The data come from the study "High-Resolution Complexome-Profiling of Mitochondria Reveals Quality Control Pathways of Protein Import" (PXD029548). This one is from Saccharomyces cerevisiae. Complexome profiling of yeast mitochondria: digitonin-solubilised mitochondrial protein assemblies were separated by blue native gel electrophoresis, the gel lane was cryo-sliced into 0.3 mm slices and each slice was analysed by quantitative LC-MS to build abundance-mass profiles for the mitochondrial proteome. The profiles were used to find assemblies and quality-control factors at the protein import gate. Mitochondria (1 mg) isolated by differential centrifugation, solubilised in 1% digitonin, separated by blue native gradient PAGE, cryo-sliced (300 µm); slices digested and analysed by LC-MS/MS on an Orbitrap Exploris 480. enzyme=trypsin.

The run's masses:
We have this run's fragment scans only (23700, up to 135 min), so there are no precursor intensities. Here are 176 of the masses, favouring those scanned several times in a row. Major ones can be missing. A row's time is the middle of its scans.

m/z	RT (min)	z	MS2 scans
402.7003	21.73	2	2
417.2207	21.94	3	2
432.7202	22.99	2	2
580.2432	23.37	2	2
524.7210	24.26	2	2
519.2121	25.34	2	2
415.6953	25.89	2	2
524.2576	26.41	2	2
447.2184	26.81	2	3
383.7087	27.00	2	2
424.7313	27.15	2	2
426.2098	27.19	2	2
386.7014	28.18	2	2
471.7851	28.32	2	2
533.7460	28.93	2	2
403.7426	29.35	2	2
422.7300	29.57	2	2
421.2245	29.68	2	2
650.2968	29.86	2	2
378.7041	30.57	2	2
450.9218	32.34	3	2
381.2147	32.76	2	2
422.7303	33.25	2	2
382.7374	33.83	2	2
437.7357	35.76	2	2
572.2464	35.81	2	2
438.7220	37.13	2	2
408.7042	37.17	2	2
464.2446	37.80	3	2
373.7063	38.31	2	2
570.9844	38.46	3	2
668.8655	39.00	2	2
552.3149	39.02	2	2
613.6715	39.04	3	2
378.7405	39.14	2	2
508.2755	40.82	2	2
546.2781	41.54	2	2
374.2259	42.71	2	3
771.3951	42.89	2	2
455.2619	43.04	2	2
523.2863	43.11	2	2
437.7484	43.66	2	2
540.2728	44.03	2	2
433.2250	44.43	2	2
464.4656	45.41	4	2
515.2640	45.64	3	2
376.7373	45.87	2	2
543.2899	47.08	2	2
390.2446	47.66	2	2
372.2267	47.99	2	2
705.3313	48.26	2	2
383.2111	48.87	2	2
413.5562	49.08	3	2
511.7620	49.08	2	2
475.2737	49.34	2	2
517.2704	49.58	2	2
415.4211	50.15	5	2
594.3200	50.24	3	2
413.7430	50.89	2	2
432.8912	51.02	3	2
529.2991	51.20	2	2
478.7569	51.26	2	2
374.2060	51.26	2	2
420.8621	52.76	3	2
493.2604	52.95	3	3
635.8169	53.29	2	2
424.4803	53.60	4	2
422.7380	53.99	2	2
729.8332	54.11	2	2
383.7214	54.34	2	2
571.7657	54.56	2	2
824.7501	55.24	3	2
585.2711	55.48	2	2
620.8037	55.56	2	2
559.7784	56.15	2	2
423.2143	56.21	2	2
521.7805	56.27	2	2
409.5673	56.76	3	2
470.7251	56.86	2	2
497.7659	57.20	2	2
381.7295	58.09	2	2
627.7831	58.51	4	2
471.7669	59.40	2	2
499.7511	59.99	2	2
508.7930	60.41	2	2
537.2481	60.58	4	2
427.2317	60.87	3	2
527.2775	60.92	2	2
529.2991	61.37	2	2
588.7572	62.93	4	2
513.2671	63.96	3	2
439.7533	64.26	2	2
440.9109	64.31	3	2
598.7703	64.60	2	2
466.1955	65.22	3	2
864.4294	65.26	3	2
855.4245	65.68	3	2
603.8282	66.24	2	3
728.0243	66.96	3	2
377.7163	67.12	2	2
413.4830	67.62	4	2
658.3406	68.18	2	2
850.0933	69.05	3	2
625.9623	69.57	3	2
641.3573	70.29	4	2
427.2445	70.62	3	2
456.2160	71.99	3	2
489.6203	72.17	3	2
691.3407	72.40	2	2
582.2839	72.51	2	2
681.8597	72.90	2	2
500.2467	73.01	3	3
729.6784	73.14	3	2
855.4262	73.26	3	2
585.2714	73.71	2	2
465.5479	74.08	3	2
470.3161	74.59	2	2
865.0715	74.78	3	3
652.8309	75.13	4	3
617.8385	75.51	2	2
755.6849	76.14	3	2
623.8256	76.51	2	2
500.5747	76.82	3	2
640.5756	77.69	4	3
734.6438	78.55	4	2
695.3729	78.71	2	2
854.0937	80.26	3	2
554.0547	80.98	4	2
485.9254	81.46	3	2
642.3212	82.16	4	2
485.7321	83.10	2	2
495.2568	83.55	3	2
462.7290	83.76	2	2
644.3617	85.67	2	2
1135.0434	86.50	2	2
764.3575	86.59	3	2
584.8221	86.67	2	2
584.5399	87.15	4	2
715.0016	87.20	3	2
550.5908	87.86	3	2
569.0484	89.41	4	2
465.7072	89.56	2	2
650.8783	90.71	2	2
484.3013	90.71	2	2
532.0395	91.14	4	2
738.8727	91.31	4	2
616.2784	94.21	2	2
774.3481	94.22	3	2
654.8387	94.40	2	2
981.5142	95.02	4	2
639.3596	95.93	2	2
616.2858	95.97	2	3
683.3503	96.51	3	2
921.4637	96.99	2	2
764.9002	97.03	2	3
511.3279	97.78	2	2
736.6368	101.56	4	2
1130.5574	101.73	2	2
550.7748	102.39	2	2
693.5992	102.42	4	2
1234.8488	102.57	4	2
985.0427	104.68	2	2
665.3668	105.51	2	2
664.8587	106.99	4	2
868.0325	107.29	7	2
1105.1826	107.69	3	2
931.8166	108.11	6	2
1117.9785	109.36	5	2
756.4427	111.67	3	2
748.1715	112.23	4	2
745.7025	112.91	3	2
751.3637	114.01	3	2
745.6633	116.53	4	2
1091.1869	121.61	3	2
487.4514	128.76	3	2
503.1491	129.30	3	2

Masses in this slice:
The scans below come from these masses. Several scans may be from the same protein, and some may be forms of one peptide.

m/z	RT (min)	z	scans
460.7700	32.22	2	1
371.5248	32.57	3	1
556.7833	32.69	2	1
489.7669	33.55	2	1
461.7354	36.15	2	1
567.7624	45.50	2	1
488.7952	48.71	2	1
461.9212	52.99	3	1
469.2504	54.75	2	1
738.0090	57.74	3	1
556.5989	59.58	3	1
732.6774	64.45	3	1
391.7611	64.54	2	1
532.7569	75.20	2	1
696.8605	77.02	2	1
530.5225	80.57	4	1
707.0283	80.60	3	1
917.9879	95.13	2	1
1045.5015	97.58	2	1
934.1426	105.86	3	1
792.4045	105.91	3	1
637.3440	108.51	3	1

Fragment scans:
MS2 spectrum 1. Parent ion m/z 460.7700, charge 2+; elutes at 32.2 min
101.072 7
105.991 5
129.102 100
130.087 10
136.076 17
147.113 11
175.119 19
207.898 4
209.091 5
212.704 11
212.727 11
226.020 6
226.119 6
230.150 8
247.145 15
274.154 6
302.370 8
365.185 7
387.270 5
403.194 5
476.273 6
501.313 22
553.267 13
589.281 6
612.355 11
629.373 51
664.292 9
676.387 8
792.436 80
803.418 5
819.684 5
Ions assigned: 175.12 y1 +R, 387.27 y3 +LV, 501.31 y4 +N, 629.37 y5 +Q, 792.44 y6 +Y, 612.36 y5-NH3, 274.15 b2-H2O, 403.19 b3-NH3, 101.07 imm. Q, 136.08 imm. Y
Suggested sequence: KYQNLVR
Match confidence: very high, 99%
Runners-up: none
Source protein: Glutamyl-tRNA(Gln) amidotransferase subunit B, mitochondrial (PET112, P33893)

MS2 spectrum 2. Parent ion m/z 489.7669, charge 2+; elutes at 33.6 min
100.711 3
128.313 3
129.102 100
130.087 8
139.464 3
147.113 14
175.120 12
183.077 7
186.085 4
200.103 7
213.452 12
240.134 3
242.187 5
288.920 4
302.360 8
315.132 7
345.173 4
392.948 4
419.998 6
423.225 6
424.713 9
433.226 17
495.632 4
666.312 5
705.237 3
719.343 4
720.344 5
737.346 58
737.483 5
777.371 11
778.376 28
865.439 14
Ions assigned: 147.11 y1 +K, 423.23 y3 +FE, 666.31 y5 +NE, 737.35 y6 +A, 865.44 y7 +K, 433.23 y7 2+, 242.19 b2 +IK, 129.10 y1-H2O, 130.09 y1-NH3, 719.34 y6-H2O, 424.71 y7-NH3 2+, 315.13 ANE internal
Suggested sequence: IKANEFEK
Match confidence: very high, 99%
Runners-up: none
Source protein: Glutamyl-tRNA(Gln) amidotransferase subunit B, mitochondrial (PET112, P33893)

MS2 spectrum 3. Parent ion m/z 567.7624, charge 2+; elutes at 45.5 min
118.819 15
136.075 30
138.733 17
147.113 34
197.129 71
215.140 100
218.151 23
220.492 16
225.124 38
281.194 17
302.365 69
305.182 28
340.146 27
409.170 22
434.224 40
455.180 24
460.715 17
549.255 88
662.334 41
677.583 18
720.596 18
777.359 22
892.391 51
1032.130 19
Ions assigned: 147.11 y1 +K, 218.15 y2 +A, 305.18 y3 +S, 434.22 y4 +E, 549.26 y5 +D, 662.33 y6 +I, 777.36 y7 +D, 892.39 y8 +D, 225.12 b2-H2O, 340.15 b3-H2O, 455.18 b4-H2O, 215.14 a2
Suggested sequence: ELDDIDESAK
Match confidence: very high, 99%
Runners-up: none
Source protein: Glutamyl-tRNA(Gln) amidotransferase subunit B, mitochondrial (PET112, P33893)

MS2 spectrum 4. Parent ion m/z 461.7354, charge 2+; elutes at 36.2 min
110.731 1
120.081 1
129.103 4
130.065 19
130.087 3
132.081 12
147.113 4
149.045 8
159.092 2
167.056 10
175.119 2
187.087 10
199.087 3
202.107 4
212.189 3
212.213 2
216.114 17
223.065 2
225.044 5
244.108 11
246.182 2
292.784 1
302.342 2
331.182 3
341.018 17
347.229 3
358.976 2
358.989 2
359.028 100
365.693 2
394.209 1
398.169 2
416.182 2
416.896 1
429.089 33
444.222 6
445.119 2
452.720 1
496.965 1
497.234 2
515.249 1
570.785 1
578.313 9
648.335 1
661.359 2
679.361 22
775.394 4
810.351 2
Ions assigned: 147.11 y1 +K, 246.18 y2 +V, 347.23 y3 +T, 578.31 y6 +GSS, 679.36 y7 +T, 244.11 b2 +GW, 129.10 y1-H2O, 130.09 y1-NH3, 661.36 y7-H2O, 331.18 y7-H2O 2+, 216.11 a2, 159.09 imm. W
Suggested sequence: GWTGSSTVK
Match confidence: very high, 99%
Runners-up: none
Source protein: Glutamyl-tRNA(Gln) amidotransferase subunit B, mitochondrial (PET112, P33893)

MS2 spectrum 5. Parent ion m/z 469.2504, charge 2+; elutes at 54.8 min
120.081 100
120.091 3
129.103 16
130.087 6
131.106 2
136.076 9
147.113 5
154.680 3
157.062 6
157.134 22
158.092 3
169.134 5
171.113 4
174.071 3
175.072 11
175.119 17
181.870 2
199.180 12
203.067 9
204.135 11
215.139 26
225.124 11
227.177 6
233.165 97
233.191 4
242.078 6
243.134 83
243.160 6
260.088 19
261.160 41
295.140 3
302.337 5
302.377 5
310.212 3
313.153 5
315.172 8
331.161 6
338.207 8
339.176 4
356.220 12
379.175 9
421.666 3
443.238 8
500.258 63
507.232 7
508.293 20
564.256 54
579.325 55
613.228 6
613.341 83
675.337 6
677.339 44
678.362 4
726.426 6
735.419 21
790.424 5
Ions assigned: 175.12 y1 +R, 379.18 y3 +GM(ox), 507.23 y4 +Q, 564.26 y5 +G, 677.34 y6 +I, 339.18 y6 2+, 790.42 y7 +L, 261.16 b2 +FL, 158.09 y1-NH3, 443.24 y4-CH4SO, 500.26 y5-CH4SO, 613.34 y6-CH4SO, 726.43 y7-CH4SO, 233.17 a2, 120.08 imm. F
Suggested sequence: FLIGQGM(ox)R
Match confidence: very high, 99%
Runners-up: none
Source protein: Glutamyl-tRNA(Gln) amidotransferase subunit B, mitochondrial (PET112, P33893)

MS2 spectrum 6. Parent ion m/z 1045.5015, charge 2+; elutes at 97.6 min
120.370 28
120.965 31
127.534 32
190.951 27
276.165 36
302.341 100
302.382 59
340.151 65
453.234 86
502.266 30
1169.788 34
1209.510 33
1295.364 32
Ions assigned: 276.17 y2 +TR, 502.27 y4 +PE, 340.15 b3 +(pyro)-QVE, 453.23 b4 +L
Suggested sequence: (pyro)-QVELISVGDTSSLM(ox)EPETR
Match confidence: low, 60%
Runners-up: something else (low, 40%)
Source protein: Glutamyl-tRNA(Gln) amidotransferase subunit B, mitochondrial (PET112, P33893), if the peptide is right

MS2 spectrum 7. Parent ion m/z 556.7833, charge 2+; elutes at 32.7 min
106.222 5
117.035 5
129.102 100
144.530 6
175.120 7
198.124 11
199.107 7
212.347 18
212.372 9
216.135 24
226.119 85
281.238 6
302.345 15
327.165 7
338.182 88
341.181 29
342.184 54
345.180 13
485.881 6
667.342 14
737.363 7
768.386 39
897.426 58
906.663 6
Ions assigned: 175.12 y1 +R, 338.18 y2 +Y, 667.34 y5 +TID, 768.39 y6 +T, 897.43 y7 +E, 216.14 b2 +SK, 345.18 b3 +E, 198.12 b2-H2O, 199.11 b2-NH3, 327.17 b3-H2O
Suggested sequence: SKETTIDYR
Match confidence: very high, 99%
Runners-up: none
Source protein: Glutamyl-tRNA(Gln) amidotransferase subunit B, mitochondrial (PET112, P33893)

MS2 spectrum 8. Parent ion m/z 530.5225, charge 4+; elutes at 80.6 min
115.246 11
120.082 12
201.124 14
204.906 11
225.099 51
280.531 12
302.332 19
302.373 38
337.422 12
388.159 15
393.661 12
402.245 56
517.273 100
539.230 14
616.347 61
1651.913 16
Ions assigned: 402.25 y3 +LNR, 517.27 y4 +D, 616.35 y5 +V, 225.10 b2 +SH, 388.16 b3 +Y, 539.23 b9 2+
Suggested sequence: SHYTETDKDVITLVDLNR
Match confidence: high, 90%
Runners-up: none
Source protein: Glutamyl-tRNA(Gln) amidotransferase subunit B, mitochondrial (PET112, P33893)

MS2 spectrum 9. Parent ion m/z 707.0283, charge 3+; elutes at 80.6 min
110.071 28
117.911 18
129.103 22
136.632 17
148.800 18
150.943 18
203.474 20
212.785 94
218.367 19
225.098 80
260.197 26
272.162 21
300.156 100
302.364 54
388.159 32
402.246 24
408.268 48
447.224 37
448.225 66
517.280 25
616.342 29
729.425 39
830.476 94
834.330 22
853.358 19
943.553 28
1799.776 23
Same neutral mass as scan 8, in a different charge state and at about the same time. Shared peaks include that scan's b2, b3, y3, y4 and y5.
Ions assigned: 402.25 y3 +LNR, 517.28 y4 +D, 616.34 y5 +V, 729.43 y6 +L, 830.48 y7 +T, 943.55 y8 +I, 225.10 b2 +SH, 388.16 b3 +Y, 834.33 b7, 300.16 y5-NH3 2+, 110.07 imm. H
Suggested sequence: SHYTETDKDVITLVDLNR
Match confidence: very high, 99%
Runners-up: none
Source protein: Glutamyl-tRNA(Gln) amidotransferase subunit B, mitochondrial (PET112, P33893)

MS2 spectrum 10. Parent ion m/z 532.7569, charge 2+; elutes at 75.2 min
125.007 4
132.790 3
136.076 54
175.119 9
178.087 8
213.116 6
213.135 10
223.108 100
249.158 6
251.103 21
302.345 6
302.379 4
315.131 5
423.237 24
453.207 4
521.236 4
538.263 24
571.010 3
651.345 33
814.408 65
Ions assigned: 175.12 y1 +R, 423.24 y3 +TF, 538.26 y4 +D, 651.35 y5 +L, 814.41 y6 +Y, 251.10 b2 +SY, 521.24 y4-NH3, 223.11 a2, 136.08 imm. Y
Suggested sequence: SYYLDTFR
Match confidence: very high, 99%
Runners-up: none
Source protein: Glutamyl-tRNA(Gln) amidotransferase subunit B, mitochondrial (PET112, P33893)

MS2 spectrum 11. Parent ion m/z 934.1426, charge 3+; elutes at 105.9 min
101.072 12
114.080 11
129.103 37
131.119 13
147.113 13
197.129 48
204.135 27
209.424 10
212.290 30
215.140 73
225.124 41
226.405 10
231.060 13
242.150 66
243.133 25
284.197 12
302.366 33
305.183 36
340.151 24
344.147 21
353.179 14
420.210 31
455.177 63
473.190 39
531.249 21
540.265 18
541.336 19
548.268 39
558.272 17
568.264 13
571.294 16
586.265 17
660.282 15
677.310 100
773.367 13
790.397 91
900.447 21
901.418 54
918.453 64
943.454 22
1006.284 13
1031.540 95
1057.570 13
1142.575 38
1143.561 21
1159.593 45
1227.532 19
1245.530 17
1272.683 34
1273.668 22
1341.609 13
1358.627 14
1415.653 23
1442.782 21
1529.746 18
Ions assigned: 147.11 y1 +K, 204.14 y2 +G, 305.18 y3 +T, 420.21 y4 +D, 548.27 y5 +Q, 677.31 y6 +E, 790.40 y7 +I, 918.45 y8 +Q, 1031.54 y9 +L, 1159.59 y10 +Q, 1272.68 y11 +L, 1442.78 y13 +GI, 243.13 b2 +EL, 473.19 b4 +DD, 586.27 b5 +I, 1245.53 b11, 1358.63 b12 +I, 1415.65 b13 +G, 129.10 y1-H2O, 531.25 y5-NH3, 660.28 y6-NH3, 773.37 y7-NH3, 900.45 y8-H2O, 901.42 y8-NH3, 1142.58 y10-NH3, 571.29 y10-H2O 2+, 225.12 b2-H2O, 340.15 b3-H2O, 455.18 b4-H2O, 568.26 b5-H2O, 1227.53 b11-H2O, 1341.61 b12-NH3, 215.14 a2, 231.06 DD internal, 242.15 LQ internal, 284.20 IGI internal, 344.15 LDD internal, 101.07 imm. Q
Suggested sequence: ELDDIDESAKEIGILQLQIEQDTGK
Match confidence: very high, 99%
Runners-up: none
Source protein: Glutamyl-tRNA(Gln) amidotransferase subunit B, mitochondrial (PET112, P33893)

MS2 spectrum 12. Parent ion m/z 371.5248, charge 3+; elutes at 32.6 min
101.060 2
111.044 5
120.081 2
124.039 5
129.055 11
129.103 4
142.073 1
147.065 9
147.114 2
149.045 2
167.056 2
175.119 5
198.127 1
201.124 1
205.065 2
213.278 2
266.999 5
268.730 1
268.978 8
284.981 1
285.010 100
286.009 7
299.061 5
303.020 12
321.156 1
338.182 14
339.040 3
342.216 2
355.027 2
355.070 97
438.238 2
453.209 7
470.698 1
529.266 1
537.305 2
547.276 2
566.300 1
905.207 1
Ions assigned: 175.12 y1 +R, 338.18 y2 +Y, 453.21 y3 +D, 547.28 b5, 321.16 y2-NH3, 198.13 b2-H2O, 529.27 b5-H2O
Suggested sequence: SKETTIDYR
Match confidence: high, 90%
Runners-up: none
Source protein: Glutamyl-tRNA(Gln) amidotransferase subunit B, mitochondrial (PET112, P33893)

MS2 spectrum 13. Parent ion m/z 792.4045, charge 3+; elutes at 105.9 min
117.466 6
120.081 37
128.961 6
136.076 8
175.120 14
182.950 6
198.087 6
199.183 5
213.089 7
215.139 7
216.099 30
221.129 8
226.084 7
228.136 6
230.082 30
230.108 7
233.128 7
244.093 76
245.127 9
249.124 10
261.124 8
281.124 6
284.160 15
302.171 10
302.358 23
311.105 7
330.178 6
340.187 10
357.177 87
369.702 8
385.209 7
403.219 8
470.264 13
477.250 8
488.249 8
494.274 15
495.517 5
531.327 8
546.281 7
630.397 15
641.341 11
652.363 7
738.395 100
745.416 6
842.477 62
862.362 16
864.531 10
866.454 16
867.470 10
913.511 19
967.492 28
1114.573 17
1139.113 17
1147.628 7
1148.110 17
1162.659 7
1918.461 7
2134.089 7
Ions assigned: 175.12 y1 +R, 531.33 y5, 630.40 y6 +V, 745.42 y7 +D, 842.48 y8 +P, 913.51 y9 +A, 311.11 b2 +YM(ox), 862.36 b7, 136.08 imm. Y
Suggested sequence: YM(ox)PDPELPYINLAPDVISGVR
Match confidence: high, 90%
Runners-up: none
Source protein: Glutamyl-tRNA(Gln) amidotransferase subunit B, mitochondrial (PET112, P33893)

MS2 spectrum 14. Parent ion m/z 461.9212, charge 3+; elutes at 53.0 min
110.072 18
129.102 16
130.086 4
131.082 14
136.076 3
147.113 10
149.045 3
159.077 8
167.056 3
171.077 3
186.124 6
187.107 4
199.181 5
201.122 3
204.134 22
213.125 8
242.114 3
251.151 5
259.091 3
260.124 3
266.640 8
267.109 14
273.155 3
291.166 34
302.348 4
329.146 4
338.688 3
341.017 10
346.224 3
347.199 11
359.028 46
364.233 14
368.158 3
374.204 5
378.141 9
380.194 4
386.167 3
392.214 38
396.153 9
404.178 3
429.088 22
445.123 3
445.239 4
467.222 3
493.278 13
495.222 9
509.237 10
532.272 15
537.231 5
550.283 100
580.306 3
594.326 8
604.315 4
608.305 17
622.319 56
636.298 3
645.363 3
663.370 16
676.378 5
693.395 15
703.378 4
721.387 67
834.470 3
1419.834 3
Ions assigned: 147.11 y1 +K, 204.13 y2 +G, 291.17 y3 +S, 392.21 y4 +T, 550.28 y6 +SA, 663.37 y7 +I, 364.23 b3 +LLH, 493.28 b4 +E, 622.32 b5 +E, 721.39 b6 +V, 834.47 b7 +I, 129.10 y1-H2O, 130.09 y1-NH3, 186.12 y2-H2O, 187.11 y2-NH3, 273.16 y3-H2O, 374.20 y4-H2O, 445.24 y5-H2O, 532.27 y6-H2O, 266.64 y6-H2O 2+, 645.36 y7-H2O, 346.22 b3-H2O, 703.38 b6-H2O, 199.18 a2, 594.33 a5, 693.40 a6, 131.08 SA-CO internal, 159.08 SA internal, 201.12 IS internal, 242.11 SAT-H2O internal, 251.15 LH internal, 259.09 EE internal, 260.12 SAT internal, 267.11 HE internal, 378.14 HEE-H2O internal, 380.19 LHE internal, 396.15 HEE internal, 495.22 HEEV internal, 509.24 LHEE internal, 110.07 imm. H
Suggested sequence: LLHEEVISATSGK
Match confidence: very high, 99%
Runners-up: none
Source protein: Glutamyl-tRNA(Gln) amidotransferase subunit B, mitochondrial (PET112, P33893)

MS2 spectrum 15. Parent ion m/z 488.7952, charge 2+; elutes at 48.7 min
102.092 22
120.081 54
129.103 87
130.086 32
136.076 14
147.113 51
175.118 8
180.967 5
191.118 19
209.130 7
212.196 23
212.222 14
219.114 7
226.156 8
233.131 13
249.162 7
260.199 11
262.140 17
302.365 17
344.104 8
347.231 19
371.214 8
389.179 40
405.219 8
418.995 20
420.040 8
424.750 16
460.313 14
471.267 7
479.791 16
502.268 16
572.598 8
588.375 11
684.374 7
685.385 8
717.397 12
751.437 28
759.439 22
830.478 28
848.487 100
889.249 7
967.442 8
Ions assigned: 147.11 y1 +K, 260.20 y2 +L, 347.23 y3 +S, 460.31 y4 +L, 588.38 y5 +Q, 751.44 y6 +Y, 848.49 y7 +P, 424.75 y7 2+, 226.16 b2 +KP, 717.40 b6, 830.48 b7 +L, 129.10 y1-H2O, 130.09 y1-NH3, 209.13 b2-NH3, 371.21 b3-H2O, 479.79 p-H2O 2+, 502.27 PYQL internal, 136.08 imm. Y
Suggested sequence: KPYQLSLK
Match confidence: very high, 99%
Runners-up: none
Source protein: Glutamyl-tRNA(Gln) amidotransferase subunit B, mitochondrial (PET112, P33893)

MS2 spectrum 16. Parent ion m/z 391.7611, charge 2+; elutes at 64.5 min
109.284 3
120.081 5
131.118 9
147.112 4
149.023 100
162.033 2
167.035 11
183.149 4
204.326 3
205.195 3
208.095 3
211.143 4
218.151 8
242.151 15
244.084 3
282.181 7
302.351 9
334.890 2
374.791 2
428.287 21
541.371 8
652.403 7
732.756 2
Ions assigned: 147.11 y1 +K, 218.15 y2 +A, 428.29 y4 +PL, 541.37 y5 +I, 242.15 b2 +LQ, 652.40 y6-NH3, 282.18 PLA internal
Suggested sequence: LQIPLAK
Match confidence: very high, 98%
Runners-up: none
Source protein: Glutamyl-tRNA(Gln) amidotransferase subunit B, mitochondrial (PET112, P33893)

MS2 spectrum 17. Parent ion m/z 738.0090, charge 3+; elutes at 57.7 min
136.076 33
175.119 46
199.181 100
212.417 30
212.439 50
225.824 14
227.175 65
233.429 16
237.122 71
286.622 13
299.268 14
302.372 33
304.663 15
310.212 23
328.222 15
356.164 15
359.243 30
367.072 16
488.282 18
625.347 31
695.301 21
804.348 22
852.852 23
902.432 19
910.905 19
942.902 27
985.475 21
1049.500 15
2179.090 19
Ions assigned: 175.12 y1 +R, 359.24 y3 +AL, 488.28 y4 +E, 625.35 y5 +H, 902.43 y7 +YN, 1049.50 y8 +M(ox), 804.35 y13 2+, 942.90 y15 2+ +YN, 227.18 b2 +IL, 328.22 b3 +T, 304.66 y5-NH3 2+, 695.30 y11-NH3 2+, 852.85 y14-NH3 2+, 910.91 y15-CH4SO 2+, 310.21 b3-H2O, 199.18 a2, 136.08 imm. Y
Suggested sequence: ILTYNSNQNDM(ox)YNHEALR
Match confidence: very high, 99%
Runners-up: none
Source protein: Glutamyl-tRNA(Gln) amidotransferase subunit B, mitochondrial (PET112, P33893)

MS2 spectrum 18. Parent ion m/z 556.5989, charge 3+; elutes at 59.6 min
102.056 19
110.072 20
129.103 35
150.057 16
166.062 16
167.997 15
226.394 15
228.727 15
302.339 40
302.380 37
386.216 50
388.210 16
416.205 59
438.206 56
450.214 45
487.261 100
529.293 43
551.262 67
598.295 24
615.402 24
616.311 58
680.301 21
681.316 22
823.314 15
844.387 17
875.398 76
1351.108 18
Ions assigned: 450.21 y4, 551.26 y5 +T, 680.30 y6 +E, 166.06 b1 +(fo)-H, 416.21 b3 +LH, 529.29 b4 +I, 875.40 b8, 438.21 b8 2+, 386.22 y4-CH4SO, 487.26 y5-CH4SO, 616.31 y6-CH4SO, 388.21 a3, 102.06 imm. E, 110.07 imm. H
Suggested sequence: (fo)-HLHISSGDLETGAM(ox)R
Match confidence: high, 90%
Runners-up: none
Source protein: Glutamyl-tRNA(Gln) amidotransferase subunit B, mitochondrial (PET112, P33893)

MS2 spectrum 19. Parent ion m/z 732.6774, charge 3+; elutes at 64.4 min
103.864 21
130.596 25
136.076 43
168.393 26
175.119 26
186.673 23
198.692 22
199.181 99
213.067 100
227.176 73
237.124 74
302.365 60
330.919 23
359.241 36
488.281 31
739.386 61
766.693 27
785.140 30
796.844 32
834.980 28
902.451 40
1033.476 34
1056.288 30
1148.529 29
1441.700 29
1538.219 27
Compared with scan 17, the neutral mass is about 15.99 Da lighter. The peaks in common include scan 17's b2, y1, y3, y4 and y7.
Ions assigned: 175.12 y1 +R, 359.24 y3 +AL, 488.28 y4 +E, 739.39 y6 +NH, 902.45 y7 +Y, 227.18 b2 +IL, 199.18 a2, 136.08 imm. Y
Suggested sequence: ILTYNSNQNDMYNHEALR
Match confidence: high, 90%
Runners-up: none
Source protein: Glutamyl-tRNA(Gln) amidotransferase subunit B, mitochondrial (PET112, P33893)

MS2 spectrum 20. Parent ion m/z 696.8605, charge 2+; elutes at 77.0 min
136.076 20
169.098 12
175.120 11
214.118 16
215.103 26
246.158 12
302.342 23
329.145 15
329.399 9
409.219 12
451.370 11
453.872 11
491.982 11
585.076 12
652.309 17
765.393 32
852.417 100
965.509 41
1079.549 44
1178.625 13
Ions assigned: 175.12 y1 +R, 246.16 y2 +A, 409.22 y3 +Y, 652.31 y5 +NE, 765.39 y6 +I, 852.42 y7 +S, 965.51 y8 +L, 1079.55 y9 +N, 1178.63 y10 +V, 215.10 b2 +VD, 214.12 VN internal, 329.15 DVN internal, 136.08 imm. Y
Suggested sequence: VDVNLSINEYAR
Match confidence: very high, 99%
Runners-up: none
Source protein: Glutamyl-tRNA(Gln) amidotransferase subunit B, mitochondrial (PET112, P33893)

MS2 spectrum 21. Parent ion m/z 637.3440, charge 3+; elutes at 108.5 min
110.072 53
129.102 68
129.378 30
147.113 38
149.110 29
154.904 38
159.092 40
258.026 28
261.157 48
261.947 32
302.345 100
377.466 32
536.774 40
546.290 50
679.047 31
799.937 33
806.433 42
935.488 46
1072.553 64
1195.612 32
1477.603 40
Ions assigned: 147.11 y1 +K, 261.16 y2 +N, 546.29 y5 +GDL, 806.43 y7 +FL, 935.49 y8 +E, 1072.55 y9 +H, 536.77 y9 2+, 129.10 y1-H2O, 110.07 imm. H, 159.09 imm. W
Suggested sequence: LPTNWIIHEFLGDLNK
Match confidence: high, 90%
Runners-up: none
Source protein: Glutamyl-tRNA(Gln) amidotransferase subunit B, mitochondrial (PET112, P33893)

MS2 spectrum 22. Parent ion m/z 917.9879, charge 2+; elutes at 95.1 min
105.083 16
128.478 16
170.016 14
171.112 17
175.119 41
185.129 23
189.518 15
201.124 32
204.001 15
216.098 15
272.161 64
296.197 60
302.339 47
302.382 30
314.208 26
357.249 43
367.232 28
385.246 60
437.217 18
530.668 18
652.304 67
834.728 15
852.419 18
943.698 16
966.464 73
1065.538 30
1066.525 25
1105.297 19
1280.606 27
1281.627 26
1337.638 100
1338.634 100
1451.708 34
Ions assigned: 175.12 y1 +R, 437.22 y3 +FD, 652.30 y5 +SQ, 852.42 y7 +SI, 966.46 y8 +N, 1065.54 y9 +V, 1280.61 y11 +SQ, 1337.64 y12 +G, 201.12 b2 +LS, 314.21 b3 +L, 385.25 b4 +A, 296.20 b3-H2O, 367.23 b4-H2O, 357.25 a4, 171.11 LG internal, 185.13 LA internal, 216.10 SQ internal, 272.16 SLA internal, 1338.63 y12 13C
Suggested sequence: LSLALGSQVNSISQFDR
Match confidence: very high, 99%
Runners-up: none
Source protein: Glutamyl-tRNA(Gln) amidotransferase subunit B, mitochondrial (PET112, P33893)

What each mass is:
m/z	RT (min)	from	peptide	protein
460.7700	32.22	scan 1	KYQNLVR	PET112
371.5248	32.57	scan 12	SKETTIDYR	PET112
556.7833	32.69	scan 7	SKETTIDYR	PET112
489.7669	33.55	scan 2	IKANEFEK	PET112
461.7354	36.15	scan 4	GWTGSSTVK	PET112
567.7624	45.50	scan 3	ELDDIDESAK	PET112
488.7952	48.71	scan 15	KPYQLSLK	PET112
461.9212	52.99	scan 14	LLHEEVISATSGK	PET112
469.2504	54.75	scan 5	FLIGQGM(ox)R	PET112
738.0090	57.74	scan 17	ILTYNSNQNDM(ox)YNHEALR	PET112
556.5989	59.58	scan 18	(fo)-HLHISSGDLETGAM(ox)R	PET112
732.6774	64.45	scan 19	ILTYNSNQNDMYNHEALR	PET112
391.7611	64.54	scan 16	LQIPLAK	PET112
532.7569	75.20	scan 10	SYYLDTFR	PET112
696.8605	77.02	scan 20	VDVNLSINEYAR	PET112
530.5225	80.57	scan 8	SHYTETDKDVITLVDLNR	PET112
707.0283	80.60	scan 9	SHYTETDKDVITLVDLNR	PET112
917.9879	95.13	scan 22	LSLALGSQVNSISQFDR	PET112
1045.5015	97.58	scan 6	(pyro)-QVELISVGDTSSLM(ox)EPETR (uncertain)	PET112, if the peptide is right
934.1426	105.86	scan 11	ELDDIDESAKEIGILQLQIEQDTGK	PET112
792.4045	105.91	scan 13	YM(ox)PDPELPYINLAPDVISGVR	PET112
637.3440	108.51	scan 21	LPTNWIIHEFLGDLNK	PET112

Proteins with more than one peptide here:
- Scans 1, 2, 3, 4, 5, 7, 8, 9, 10, 11, 12, 13, 14, 15, 16, 17, 18, 19, 20, 21 and 22: 18 peptides of Glutamyl-tRNA(Gln) amidotransferase subunit B, mitochondrial (PET112, P33893). These scans cover residues 89-105, 137-179, 205-238, 280-288, 291-320, 337-344, 348-373, 387-409, 425-437, 511-518 and 524-531 of its 541 residues. Scan 6 may belong here too.